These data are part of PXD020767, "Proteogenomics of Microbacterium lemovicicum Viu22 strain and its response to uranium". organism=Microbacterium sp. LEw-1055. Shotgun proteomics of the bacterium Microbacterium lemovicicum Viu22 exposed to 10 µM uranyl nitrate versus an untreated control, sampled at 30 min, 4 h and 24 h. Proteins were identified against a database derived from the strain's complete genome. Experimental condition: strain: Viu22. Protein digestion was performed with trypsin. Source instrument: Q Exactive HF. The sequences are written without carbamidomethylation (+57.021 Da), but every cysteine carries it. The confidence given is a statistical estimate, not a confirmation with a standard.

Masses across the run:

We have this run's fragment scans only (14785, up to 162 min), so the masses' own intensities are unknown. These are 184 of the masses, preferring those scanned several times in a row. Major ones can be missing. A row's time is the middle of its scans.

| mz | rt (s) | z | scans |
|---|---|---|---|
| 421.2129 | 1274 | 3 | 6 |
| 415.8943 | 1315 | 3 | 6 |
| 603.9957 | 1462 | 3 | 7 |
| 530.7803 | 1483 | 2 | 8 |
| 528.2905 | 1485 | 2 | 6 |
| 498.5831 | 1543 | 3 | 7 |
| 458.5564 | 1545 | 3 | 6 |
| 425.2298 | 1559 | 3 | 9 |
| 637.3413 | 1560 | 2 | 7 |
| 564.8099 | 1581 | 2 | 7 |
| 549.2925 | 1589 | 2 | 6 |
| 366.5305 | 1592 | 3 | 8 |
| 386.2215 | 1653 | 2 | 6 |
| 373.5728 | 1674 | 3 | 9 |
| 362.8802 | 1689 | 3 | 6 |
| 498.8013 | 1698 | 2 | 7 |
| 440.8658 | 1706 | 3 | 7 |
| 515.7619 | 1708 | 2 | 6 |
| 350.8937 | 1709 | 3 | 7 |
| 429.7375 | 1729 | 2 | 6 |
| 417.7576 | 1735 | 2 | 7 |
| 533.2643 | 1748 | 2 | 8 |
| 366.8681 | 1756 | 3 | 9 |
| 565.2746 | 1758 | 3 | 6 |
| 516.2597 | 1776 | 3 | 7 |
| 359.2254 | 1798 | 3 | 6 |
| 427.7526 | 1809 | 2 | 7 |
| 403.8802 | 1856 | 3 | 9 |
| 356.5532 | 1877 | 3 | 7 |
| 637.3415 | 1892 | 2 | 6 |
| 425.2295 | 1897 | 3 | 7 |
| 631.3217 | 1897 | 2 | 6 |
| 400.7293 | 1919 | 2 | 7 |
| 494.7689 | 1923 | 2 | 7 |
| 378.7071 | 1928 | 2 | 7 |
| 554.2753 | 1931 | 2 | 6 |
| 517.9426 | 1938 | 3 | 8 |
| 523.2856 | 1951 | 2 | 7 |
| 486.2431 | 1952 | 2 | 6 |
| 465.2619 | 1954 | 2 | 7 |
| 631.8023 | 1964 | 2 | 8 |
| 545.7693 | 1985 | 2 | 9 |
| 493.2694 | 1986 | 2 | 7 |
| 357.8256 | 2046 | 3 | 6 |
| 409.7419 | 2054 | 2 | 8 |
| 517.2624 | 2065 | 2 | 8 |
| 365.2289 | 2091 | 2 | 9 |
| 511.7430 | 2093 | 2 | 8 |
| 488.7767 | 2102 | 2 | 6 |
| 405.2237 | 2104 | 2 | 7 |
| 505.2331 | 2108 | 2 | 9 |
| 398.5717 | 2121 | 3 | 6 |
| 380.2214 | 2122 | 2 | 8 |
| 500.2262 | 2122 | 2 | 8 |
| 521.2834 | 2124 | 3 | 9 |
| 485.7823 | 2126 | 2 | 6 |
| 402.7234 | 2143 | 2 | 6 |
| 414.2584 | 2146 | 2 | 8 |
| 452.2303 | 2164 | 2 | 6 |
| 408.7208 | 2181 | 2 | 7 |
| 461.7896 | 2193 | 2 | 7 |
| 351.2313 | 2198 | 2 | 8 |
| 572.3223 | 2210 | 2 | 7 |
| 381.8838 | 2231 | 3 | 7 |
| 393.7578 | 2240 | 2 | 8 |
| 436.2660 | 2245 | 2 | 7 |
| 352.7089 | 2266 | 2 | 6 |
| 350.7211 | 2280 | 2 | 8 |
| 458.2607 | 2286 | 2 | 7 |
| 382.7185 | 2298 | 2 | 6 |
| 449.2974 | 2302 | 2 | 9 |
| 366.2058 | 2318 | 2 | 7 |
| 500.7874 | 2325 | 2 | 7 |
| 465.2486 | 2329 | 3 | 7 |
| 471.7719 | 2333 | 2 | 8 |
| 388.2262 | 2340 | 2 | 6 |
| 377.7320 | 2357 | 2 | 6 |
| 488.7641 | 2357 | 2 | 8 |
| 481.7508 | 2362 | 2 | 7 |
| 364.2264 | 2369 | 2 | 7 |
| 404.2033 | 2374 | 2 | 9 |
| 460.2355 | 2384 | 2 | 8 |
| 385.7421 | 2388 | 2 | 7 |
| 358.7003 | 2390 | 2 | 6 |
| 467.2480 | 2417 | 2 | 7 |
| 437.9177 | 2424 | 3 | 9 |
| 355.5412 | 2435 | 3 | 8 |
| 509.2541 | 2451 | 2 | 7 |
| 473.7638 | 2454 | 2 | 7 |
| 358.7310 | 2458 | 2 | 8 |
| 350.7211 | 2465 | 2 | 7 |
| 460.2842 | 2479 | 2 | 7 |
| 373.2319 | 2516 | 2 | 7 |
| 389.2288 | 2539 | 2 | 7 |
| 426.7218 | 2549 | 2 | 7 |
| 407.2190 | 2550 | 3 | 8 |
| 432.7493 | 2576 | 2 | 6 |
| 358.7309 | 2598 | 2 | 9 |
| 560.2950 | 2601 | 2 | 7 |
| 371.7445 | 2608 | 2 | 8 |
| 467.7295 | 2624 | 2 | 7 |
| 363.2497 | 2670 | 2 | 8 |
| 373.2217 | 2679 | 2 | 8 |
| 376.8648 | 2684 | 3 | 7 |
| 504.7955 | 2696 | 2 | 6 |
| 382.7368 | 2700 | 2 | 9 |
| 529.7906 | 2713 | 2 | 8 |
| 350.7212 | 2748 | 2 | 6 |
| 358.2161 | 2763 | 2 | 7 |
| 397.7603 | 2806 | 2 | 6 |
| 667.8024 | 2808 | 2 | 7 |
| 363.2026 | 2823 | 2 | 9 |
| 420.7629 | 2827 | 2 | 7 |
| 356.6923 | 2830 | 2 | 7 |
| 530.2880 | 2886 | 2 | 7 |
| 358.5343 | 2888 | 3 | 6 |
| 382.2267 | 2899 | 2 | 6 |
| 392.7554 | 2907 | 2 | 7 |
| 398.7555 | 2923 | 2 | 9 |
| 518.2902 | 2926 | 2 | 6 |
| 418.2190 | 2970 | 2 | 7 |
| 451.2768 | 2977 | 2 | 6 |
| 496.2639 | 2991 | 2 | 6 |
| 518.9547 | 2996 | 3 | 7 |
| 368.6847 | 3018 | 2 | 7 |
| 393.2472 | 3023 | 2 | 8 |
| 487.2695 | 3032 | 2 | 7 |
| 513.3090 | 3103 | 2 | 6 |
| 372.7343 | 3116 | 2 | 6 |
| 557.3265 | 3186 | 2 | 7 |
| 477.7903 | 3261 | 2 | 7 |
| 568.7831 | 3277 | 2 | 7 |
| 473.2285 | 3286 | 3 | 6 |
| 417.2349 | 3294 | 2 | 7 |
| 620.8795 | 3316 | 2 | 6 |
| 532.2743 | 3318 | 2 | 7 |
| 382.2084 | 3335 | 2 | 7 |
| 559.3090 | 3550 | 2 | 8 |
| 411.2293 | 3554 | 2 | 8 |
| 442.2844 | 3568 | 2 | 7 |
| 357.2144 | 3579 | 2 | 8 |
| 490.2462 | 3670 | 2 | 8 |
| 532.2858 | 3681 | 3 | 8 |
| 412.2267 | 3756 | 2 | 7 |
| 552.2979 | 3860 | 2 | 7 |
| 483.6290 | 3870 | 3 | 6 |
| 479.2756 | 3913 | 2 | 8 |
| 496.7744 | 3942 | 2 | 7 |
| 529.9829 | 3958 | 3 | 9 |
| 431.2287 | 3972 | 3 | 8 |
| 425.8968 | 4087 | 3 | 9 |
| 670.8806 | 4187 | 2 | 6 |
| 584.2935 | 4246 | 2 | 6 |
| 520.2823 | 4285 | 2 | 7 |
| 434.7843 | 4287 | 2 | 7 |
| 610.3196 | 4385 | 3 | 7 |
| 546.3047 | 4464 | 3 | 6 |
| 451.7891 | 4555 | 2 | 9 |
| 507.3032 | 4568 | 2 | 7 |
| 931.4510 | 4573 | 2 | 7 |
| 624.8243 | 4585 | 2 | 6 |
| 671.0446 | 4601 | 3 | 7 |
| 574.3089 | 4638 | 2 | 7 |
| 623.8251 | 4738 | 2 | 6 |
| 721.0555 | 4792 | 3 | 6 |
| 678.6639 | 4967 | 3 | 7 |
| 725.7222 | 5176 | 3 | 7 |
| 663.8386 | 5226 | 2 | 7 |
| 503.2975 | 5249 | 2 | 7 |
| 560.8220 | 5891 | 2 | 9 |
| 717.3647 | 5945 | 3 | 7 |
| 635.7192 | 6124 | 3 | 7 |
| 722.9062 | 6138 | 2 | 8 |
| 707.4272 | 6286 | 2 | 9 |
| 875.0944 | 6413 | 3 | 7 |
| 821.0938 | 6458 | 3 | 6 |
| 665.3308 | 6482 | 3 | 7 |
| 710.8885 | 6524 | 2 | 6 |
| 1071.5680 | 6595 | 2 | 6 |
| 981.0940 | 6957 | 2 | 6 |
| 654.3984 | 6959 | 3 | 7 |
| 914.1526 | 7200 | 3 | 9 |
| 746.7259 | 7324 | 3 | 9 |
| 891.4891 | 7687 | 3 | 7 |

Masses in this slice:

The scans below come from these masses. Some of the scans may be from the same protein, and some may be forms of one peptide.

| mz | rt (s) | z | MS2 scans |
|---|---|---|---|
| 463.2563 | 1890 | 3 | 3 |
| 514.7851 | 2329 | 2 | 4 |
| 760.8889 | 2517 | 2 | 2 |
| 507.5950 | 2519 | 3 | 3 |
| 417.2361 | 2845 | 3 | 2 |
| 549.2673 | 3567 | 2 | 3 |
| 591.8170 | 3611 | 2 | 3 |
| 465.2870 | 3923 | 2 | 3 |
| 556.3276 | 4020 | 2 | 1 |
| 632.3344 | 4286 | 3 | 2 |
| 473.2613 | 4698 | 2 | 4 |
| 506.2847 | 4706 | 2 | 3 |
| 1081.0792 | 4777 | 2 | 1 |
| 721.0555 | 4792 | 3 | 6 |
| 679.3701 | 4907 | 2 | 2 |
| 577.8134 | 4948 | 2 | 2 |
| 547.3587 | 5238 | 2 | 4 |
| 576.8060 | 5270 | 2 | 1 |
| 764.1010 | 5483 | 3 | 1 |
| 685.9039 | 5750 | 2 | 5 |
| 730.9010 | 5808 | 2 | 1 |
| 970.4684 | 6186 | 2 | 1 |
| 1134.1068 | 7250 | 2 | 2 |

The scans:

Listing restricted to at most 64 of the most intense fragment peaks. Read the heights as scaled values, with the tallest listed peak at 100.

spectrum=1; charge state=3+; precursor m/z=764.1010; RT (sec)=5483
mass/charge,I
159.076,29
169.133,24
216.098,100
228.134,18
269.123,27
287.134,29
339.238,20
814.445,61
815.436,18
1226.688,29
Likeliest peptide: SAGAVAIGPVLQGLNKPINDLSR, probability 60%
From: Phosphate acetyltransferase (NS220_14665, A0A147EUD9, Microbacterium testaceum), if the peptide is right
Ion assignments:
| m/z | ion |
|---|---|
| 216.098 | b3 |
| 814.445 | y7 |
| 287.134 | b4 |
| 159.076 | b2 |
| 1226.688 | y11 |
| 269.123 | b4-H2O |
| 339.238 | internal-KPI |
| 228.134 | internal-LN |

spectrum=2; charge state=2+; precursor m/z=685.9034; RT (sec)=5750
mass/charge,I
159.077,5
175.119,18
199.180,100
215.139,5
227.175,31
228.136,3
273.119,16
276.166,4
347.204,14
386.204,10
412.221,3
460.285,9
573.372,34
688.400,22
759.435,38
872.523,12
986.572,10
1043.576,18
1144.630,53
Likeliest peptide: IITGNLADLIATR, probability 99%
Ion assignments:
| m/z | ion |
|---|---|
| 199.180 | a2 |
| 1144.630 | y11 |
| 759.435 | y7 |
| 573.372 | y5 |
| 227.175 | b2 |
| 688.400 | y6 |
| 1043.576 | y10 |
| 175.119 | y1 |
| 273.119 | internal-TGN |
| 347.204 | y3 |
| 872.523 | y8 |
| 386.204 | internal-ITGN |
| 986.572 | y9 |
| 460.285 | y4 |
| 215.139 | internal-IT |
| 159.077 | internal-TG |
| 276.166 | y2 |
| 228.136 | internal-NL |

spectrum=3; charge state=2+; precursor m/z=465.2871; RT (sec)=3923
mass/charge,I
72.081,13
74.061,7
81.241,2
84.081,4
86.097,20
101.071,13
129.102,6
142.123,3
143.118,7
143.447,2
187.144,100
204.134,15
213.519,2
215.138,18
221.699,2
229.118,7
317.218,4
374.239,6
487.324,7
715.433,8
Likeliest peptide: TLVELGIGK, probability 99%
Ion assignments:
| m/z | ion |
|---|---|
| 187.144 | a2 |
| 86.097 | imm L/I |
| 215.138 | b2 |
| 204.134 | y2 |
| 72.081 | imm V |
| 715.433 | y7 |
| 229.118 | internal-VE |
| 74.061 | a1 |
| 487.324 | y5 |
| 129.102 | y1-H2O |
| 374.239 | y4 |
| 84.081 | imm K-NH3 |
| 317.218 | y3 |

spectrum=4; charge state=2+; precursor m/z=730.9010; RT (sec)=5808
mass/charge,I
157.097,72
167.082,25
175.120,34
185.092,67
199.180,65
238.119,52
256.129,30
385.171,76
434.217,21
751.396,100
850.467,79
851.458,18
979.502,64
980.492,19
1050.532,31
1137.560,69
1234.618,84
Likeliest peptide: LLPSAEVGFLGMAR, probability 99%
Ion assignments:
| m/z | ion |
|---|---|
| 751.396 | y7 |
| 1234.618 | y12 |
| 850.467 | y8 |
| 385.171 | internal-PSAE |
| 157.097 | internal-VG |
| 1137.560 | y11 |
| 185.092 | internal-PS |
| 199.180 | a2 |
| 979.502 | y9 |
| 238.119 | internal-PSA-H2O |
| 175.120 | y1 |
| 1050.532 | y10 |
| 256.129 | internal-PSA |
| 167.082 | internal-PS-H2O |
| 434.217 | y4 |

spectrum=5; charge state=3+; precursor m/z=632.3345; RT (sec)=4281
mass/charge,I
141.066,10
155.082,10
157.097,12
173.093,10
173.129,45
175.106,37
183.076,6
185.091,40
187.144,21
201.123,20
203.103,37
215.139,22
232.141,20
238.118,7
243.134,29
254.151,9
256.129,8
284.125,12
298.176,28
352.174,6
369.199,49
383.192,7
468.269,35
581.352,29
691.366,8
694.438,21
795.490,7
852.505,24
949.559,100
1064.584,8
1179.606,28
Likeliest peptide: TTIEATVDDPGTILVHGR, probability 99%
Ion assignments:
| m/z | ion |
|---|---|
| 949.559 | y9 |
| 369.199 | y3 |
| 173.129 | internal-TV-CO |
| 185.091 | b2-H2O |
| 175.106 | a2 |
| 203.103 | b2 |
| 468.269 | y4 |
| 243.134 | internal-IE |
| 581.352 | y5 |
| 1179.606 | y11 |
| 298.176 | b3-H2O |
| 852.505 | y8 |
| 215.139 | internal-TI |
| 694.438 | y6 |
| 187.144 | internal-TI-CO |
| 201.123 | internal-TV |
| 232.141 | y2 |
| 173.093 | internal-AT |
| 155.082 | internal-PG |
| 256.129 | internal-PGT |
| 1064.584 | y10 |
| 795.490 | y7 |
| 238.118 | internal-PGT-H2O |
| 352.174 | y3-NH3 |

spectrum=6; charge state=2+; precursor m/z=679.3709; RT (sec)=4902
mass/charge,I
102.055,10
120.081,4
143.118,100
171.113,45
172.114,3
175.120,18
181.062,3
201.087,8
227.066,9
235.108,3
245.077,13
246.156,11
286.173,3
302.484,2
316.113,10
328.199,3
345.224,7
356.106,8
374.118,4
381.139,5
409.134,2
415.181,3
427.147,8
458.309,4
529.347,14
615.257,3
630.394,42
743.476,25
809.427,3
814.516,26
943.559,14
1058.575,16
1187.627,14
Likeliest peptide: AVEDEAITALVAR, probability 99%
Ion assignments:
| m/z | ion |
|---|---|
| 143.118 | a2 |
| 171.113 | b2 |
| 630.394 | y6 |
| 814.516 | y8 |
| 743.476 | y7 |
| 175.120 | y1 |
| 1058.575 | y10 |
| 1187.627 | y11 |
| 529.347 | y5 |
| 943.559 | y9 |
| 245.077 | internal-ED |
| 246.156 | y2 |
| 102.055 | imm E |
| 316.113 | internal-DEA |
| 227.066 | internal-ED-H2O |
| 201.087 | internal-EA |
| 356.106 | internal-EDE-H2O |
| 345.224 | y3 |
| 458.309 | y4 |
| 374.118 | internal-EDE |
| 615.257 | b6 |
| 172.114 | b2 iso1 |
| 415.181 | b4 |
| 328.199 | y3-NH3 |

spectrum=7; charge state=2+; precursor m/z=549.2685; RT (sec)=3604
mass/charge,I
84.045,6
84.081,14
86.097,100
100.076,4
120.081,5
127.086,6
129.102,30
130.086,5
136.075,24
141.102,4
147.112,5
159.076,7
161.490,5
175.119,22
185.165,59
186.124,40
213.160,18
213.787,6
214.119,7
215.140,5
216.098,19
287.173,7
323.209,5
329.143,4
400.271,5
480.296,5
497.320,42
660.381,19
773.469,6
Likeliest peptide: no confident match

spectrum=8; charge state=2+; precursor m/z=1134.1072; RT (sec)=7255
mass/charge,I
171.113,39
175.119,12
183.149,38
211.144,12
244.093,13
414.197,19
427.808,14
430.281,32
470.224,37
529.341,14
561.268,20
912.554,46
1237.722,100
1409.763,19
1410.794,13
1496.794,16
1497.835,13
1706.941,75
Likeliest peptide: AVENFPISGDPLDAAQIVALAR, probability 90%
Ion assignments:
| m/z | ion |
|---|---|
| 1237.722 | y12 |
| 1706.941 | y17 |
| 912.554 | y9 |
| 171.113 | b2 |
| 183.149 | internal-PI-CO |
| 470.224 | internal-PISGD |
| 430.281 | y4 |
| 561.268 | b5 |
| 414.197 | b4 |
| 1409.763 | y14 |
| 1496.794 | y15 |
| 529.341 | y5 |
| 244.093 | internal-EN |
| 211.144 | internal-PI |
| 175.119 | y1 |

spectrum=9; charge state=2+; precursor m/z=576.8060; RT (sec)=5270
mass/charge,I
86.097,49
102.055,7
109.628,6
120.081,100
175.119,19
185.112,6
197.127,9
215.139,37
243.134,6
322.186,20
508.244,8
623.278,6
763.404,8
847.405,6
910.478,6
Likeliest peptide: EIFAQLEFR, probability 99%
Ion assignments:
| m/z | ion |
|---|---|
| 120.081 | imm F |
| 86.097 | imm L/I |
| 215.139 | a2 |
| 322.186 | y2 |
| 175.119 | y1 |
| 763.404 | y6 |
| 102.055 | a1 |
| 910.478 | y7 |
| 243.134 | b2 |

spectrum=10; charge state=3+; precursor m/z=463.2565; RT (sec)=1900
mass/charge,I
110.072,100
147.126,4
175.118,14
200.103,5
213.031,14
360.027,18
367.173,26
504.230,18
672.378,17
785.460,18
Likeliest peptide: HSAAHVLAQAVQR, probability 90%
From: Threonine--tRNA ligase (thrS, A0AAD3X8C7, Microbacterium maritypicum)
Ion assignments:
| m/z | ion |
|---|---|
| 110.072 | imm H |
| 367.173 | b4 |
| 785.460 | y7 |
| 504.230 | b5 |
| 672.378 | y6 |
| 175.118 | y1 |
| 200.103 | internal-AQ |

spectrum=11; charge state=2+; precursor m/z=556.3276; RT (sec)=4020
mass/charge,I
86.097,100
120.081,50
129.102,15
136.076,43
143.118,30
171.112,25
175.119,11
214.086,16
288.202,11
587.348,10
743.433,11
Likeliest peptide: IGPTGVVAELR, probability 99%
Ion assignments:
| m/z | ion |
|---|---|
| 86.097 | imm L/I |
| 143.118 | a2 |
| 171.112 | b2 |
| 743.433 | y7 |
| 288.202 | y2 |
| 175.119 | y1 |
| 587.348 | y5 |

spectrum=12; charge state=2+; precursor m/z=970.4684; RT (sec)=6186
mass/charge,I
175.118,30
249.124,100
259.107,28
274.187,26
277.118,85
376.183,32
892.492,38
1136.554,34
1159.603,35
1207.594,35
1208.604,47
Likeliest peptide: EFVEDLAEDGVIYGEVR, probability 90%
Ion assignments:
| m/z | ion |
|---|---|
| 249.124 | a2 |
| 277.118 | b2 |
| 1208.604 | y11 iso1 |
| 892.492 | y8 |
| 1207.594 | y11 |
| 1136.554 | y10 |
| 376.183 | b3 |
| 175.118 | y1 |
| 259.107 | b2-H2O |
| 274.187 | y2 |

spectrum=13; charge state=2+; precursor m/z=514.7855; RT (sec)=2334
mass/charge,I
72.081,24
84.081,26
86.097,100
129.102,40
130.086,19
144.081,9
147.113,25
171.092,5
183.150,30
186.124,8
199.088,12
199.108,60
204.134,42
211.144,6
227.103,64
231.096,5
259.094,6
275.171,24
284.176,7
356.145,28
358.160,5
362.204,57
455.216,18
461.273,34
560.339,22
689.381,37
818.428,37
Likeliest peptide: LPEEVVSAGK, probability 99%
Ion assignments:
| m/z | ion |
|---|---|
| 86.097 | imm L/I |
| 227.103 | internal-PE |
| 199.108 | internal-PE-CO |
| 362.204 | y4 |
| 204.134 | y2 |
| 129.102 | y1-H2O |
| 818.428 | y8 |
| 689.381 | y7 |
| 461.273 | y5 |
| 183.150 | a2 |
| 356.145 | internal-PEE |
| 84.081 | imm K-NH3 |
| 147.113 | y1 |
| 72.081 | imm V |
| 275.171 | y3 |
| 560.339 | y6 |
| 130.086 | y1-NH3 |
| 455.216 | internal-PEEV |
| 186.124 | y2-H2O |
| 259.094 | internal-EE |
| 211.144 | b2 |
| 231.096 | internal-EE-CO |
| 358.160 | internal-EEV |

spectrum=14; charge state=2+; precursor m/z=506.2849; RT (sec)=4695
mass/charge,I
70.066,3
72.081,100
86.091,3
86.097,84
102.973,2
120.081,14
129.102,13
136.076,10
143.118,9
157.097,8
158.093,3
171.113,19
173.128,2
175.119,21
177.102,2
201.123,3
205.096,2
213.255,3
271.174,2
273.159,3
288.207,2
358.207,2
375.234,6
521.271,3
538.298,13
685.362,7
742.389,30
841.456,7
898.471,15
Likeliest peptide: LGVGFYSLR, probability 99%
Ion assignments:
| m/z | ion |
|---|---|
| 72.081 | imm V |
| 86.097 | imm L/I |
| 742.389 | y6 |
| 175.119 | y1 |
| 171.113 | b2 |
| 898.471 | y8 |
| 120.081 | imm F |
| 538.298 | y4 |
| 129.102 | internal-GV-CO |
| 136.076 | imm Y |
| 143.118 | a2 |
| 157.097 | internal-GV |
| 685.362 | y5 |
| 841.456 | y7 |
| 375.234 | y3 |
| 158.093 | y1-NH3 |
| 201.123 | internal-SL |
| 521.271 | y4-NH3 |
| 271.174 | y2-NH3 |
| 358.207 | y3-NH3 |
| 177.102 | internal-GF-CO |
| 205.096 | internal-GF |
| 173.128 | internal-SL-CO |
| 288.207 | y2 |

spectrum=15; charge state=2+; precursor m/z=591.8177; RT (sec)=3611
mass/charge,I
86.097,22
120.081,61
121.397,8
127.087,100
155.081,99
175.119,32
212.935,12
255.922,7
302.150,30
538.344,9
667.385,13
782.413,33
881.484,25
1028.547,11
Likeliest peptide: GPFVDEHLLR, probability 99%
From: Small ribosomal subunit protein uS19 (rpsS, A0A147EWT3, Microbacterium testaceum)
Ion assignments:
| m/z | ion |
|---|---|
| 127.087 | a2 |
| 155.081 | b2 |
| 120.081 | imm F |
| 782.413 | y6 |
| 175.119 | y1 |
| 302.150 | b3 |
| 881.484 | y7 |
| 86.097 | imm L/I |
| 667.385 | y5 |
| 1028.547 | y8 |
| 538.344 | y4 |

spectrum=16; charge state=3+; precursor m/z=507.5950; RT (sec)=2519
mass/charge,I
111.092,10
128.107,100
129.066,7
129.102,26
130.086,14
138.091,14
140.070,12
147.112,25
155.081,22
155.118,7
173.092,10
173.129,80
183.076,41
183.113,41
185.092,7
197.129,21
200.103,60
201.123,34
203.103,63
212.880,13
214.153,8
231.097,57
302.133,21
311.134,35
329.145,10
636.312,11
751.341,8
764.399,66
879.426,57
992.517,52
Likeliest peptide: VTEAQLDGFRQEK, probability 90%
Ion assignments:
| m/z | ion |
|---|---|
| 173.129 | a2 |
| 764.399 | y6 |
| 879.426 | y7 |
| 992.517 | y8 |
| 183.113 | b2-H2O |
| 311.134 | internal-EAQ-H2O |
| 201.123 | b2 |
| 129.102 | y1-H2O |
| 147.112 | y1 |
| 302.133 | internal-TEA |
| 130.086 | y1-NH3 |
| 329.145 | internal-EAQ |

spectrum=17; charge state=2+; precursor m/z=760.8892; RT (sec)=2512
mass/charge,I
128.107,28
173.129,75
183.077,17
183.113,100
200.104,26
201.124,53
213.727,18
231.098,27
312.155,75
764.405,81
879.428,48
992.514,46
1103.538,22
Same neutral mass as scan 16, at another charge and at about the same time. Shared peaks include that scan's b2, y6, y7 and y8.
Likeliest peptide: VTEAQLDGFRQEK, probability 90%
Ion assignments:
| m/z | ion |
|---|---|
| 183.113 | b2-H2O |
| 764.405 | y6 |
| 173.129 | a2 |
| 312.155 | b3-H2O |
| 201.124 | b2 |
| 879.428 | y7 |
| 992.514 | y8 |
| 231.098 | internal-TE |
| 200.104 | internal-AQ |
| 1103.538 | y9-NH3 |

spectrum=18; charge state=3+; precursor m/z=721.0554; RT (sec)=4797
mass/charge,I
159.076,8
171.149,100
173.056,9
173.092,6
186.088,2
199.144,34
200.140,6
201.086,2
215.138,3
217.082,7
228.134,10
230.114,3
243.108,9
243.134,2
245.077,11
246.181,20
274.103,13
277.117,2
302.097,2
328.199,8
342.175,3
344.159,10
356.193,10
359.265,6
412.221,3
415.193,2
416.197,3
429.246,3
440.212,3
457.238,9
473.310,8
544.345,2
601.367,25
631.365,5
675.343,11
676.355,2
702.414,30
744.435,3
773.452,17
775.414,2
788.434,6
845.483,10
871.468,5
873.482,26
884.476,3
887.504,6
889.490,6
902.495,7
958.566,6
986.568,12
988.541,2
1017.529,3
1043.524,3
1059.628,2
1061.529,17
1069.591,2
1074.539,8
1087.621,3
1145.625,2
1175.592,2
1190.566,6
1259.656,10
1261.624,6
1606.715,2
Likeliest peptide: VVFERLELTGDEATGANIVK, probability 99%
Ion assignments:
| m/z | ion |
|---|---|
| 171.149 | a2 |
| 199.144 | b2 |
| 702.414 | y7 |
| 873.482 | b7 |
| 601.367 | y6 |
| 246.181 | y2 |
| 773.452 | y8 |
| 274.103 | internal-TGD |
| 986.568 | b8 |
| 245.077 | internal-DE |
| 344.159 | internal-TGAN |
| 228.134 | internal-NI |
| 356.193 | internal-GANI |
| 1259.656 | b11 |
| 845.483 | a7 |
| 243.108 | internal-GAN |
| 173.056 | internal-GD |
| 1074.539 | y11 |
| 328.199 | b3-H2O |
| 159.076 | internal-TG |
| 473.310 | y4 |
| 902.495 | y9 |
| 217.082 | internal-DE-CO |
| 200.140 | internal-NI-CO |
| 173.092 | internal-AT |
| 958.566 | a8 |
| 359.265 | y3 |
| 884.476 | y9-H2O |
| 1017.529 | y10 |
| 1087.621 | b9 |
| 744.435 | b6 |
| 230.114 | internal-ATG |
| 215.138 | internal-LT |
| 243.134 | internal-LE |
| 544.345 | y5 |
| 186.088 | internal-AN |
| 302.097 | internal-GDE |
| 1175.592 | y12 |
| 277.117 | internal-FE |
| 201.086 | internal-EA |

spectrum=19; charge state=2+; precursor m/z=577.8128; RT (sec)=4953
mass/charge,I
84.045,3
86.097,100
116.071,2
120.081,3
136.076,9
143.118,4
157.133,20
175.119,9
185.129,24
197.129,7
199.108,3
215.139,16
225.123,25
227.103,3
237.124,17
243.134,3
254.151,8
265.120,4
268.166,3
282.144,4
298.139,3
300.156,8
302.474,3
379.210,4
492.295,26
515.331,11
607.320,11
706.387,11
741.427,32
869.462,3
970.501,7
Likeliest peptide: IATYVDLGFR, probability 99%
Ion assignments:
| m/z | ion |
|---|---|
| 86.097 | imm L/I |
| 492.295 | y4 |
| 185.129 | b2 |
| 157.133 | a2 |
| 237.124 | internal-TY-CO |
| 706.387 | y6 |
| 607.320 | y5 |
| 175.119 | y1 |
| 136.076 | imm Y |
| 970.501 | y8 |
| 265.120 | internal-TY |
| 379.210 | y3 |
| 268.166 | b3-H2O |
| 120.081 | imm F |

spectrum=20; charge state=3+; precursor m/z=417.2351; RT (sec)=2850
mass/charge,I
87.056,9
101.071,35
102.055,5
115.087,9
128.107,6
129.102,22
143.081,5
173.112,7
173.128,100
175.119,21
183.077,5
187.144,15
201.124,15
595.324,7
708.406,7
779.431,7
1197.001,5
Likeliest peptide: SLAAQAIEKYR, probability 99%
Ion assignments:
| m/z | ion |
|---|---|
| 173.128 | a2 |
| 101.071 | imm Q |
| 175.119 | y1 |
| 201.124 | b2 |
| 115.087 | internal-AA-CO |
| 595.324 | y4 |
| 708.406 | y5 |
| 779.431 | y6 |
| 102.055 | imm E |
| 143.081 | internal-AA |

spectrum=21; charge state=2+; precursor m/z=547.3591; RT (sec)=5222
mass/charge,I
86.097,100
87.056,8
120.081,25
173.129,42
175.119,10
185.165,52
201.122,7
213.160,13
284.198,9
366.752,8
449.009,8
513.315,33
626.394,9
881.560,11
Likeliest peptide: LVAALLPQLR, probability 99%
Ion assignments:
| m/z | ion |
|---|---|
| 86.097 | imm L/I |
| 185.165 | a2 |
| 513.315 | y4 |
| 213.160 | b2 |
| 881.560 | y8 |
| 175.119 | y1 |
| 626.394 | y5 |
| 284.198 | b3 |

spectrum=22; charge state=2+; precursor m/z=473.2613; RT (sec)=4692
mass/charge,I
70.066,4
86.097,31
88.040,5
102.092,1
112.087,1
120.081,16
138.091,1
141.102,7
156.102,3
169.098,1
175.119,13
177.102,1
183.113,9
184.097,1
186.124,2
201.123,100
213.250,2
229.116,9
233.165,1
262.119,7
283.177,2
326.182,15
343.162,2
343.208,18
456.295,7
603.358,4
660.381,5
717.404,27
Likeliest peptide: DLGGFLPAR, probability 99%
Ion assignments:
| m/z | ion |
|---|---|
| 201.123 | a2 |
| 86.097 | imm L/I |
| 717.404 | y7 |
| 343.208 | y3 |
| 120.081 | imm F |
| 326.182 | y3-NH3 |
| 175.119 | y1 |
| 229.116 | b2 |
| 141.102 | internal-PA-CO |
| 456.295 | y4 |
| 262.119 | internal-GGF |
| 660.381 | y6 |
| 88.040 | a1 |
| 603.358 | y5 |
| 70.066 | imm P |
| 343.162 | b4 |
| 169.098 | internal-PA |
| 112.087 | imm R-NH3 |

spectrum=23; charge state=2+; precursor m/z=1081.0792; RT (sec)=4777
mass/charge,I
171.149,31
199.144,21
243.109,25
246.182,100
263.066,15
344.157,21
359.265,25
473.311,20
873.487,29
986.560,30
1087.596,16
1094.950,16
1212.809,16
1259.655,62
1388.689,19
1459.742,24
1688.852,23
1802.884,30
The same neutral mass as scan 18, at another charge and at about the same time. Recurring here: that scan's b2, b7, b8, b9, b11, y2, y3 and y4.
Likeliest peptide: VVFERLELTGDEATGANIVK, probability 99%
Ion assignments:
| m/z | ion |
|---|---|
| 246.182 | y2 |
| 1259.655 | b11 |
| 171.149 | a2 |
| 1802.884 | b17 |
| 986.560 | b8 |
| 873.487 | b7 |
| 359.265 | y3 |
| 243.109 | internal-GAN |
| 1459.742 | b13 |
| 1688.852 | b16 |
| 344.157 | internal-TGAN |
| 199.144 | b2 |
| 473.311 | y4 |
| 1388.689 | b12 |
| 1087.596 | b9 |

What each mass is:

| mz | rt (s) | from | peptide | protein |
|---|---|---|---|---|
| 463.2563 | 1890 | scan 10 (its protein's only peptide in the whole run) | HSAAHVLAQAVQR | thrS (rests on one peptide) |
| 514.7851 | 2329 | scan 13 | LPEEVVSAGK | - |
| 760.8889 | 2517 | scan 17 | VTEAQLDGFRQEK | - |
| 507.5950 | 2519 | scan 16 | VTEAQLDGFRQEK | - |
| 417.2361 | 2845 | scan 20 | SLAAQAIEKYR | - |
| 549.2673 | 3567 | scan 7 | unknown | - |
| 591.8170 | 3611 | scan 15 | GPFVDEHLLR | rpsS |
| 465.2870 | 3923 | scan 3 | TLVELGIGK | - |
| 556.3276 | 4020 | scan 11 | IGPTGVVAELR | - |
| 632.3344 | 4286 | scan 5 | TTIEATVDDPGTILVHGR | - |
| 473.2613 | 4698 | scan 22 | DLGGFLPAR | - |
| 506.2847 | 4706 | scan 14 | LGVGFYSLR | - |
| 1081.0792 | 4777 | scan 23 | VVFERLELTGDEATGANIVK | - |
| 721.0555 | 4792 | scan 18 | VVFERLELTGDEATGANIVK | - |
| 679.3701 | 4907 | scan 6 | AVEDEAITALVAR | - |
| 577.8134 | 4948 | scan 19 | IATYVDLGFR | - |
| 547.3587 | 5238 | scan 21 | LVAALLPQLR | - |
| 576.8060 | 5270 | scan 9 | EIFAQLEFR | - |
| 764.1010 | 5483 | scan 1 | SAGAVAIGPVLQGLNKPINDLSR (uncertain) | Phosphate acetyltransferase (A0A147EUD9), if the peptide is right |
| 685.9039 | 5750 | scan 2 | IITGNLADLIATR | - |
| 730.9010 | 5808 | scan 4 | LLPSAEVGFLGMAR | - |
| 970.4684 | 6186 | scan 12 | EFVEDLAEDGVIYGEVR | - |
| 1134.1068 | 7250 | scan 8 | AVENFPISGDPLDAAQIVALAR | - |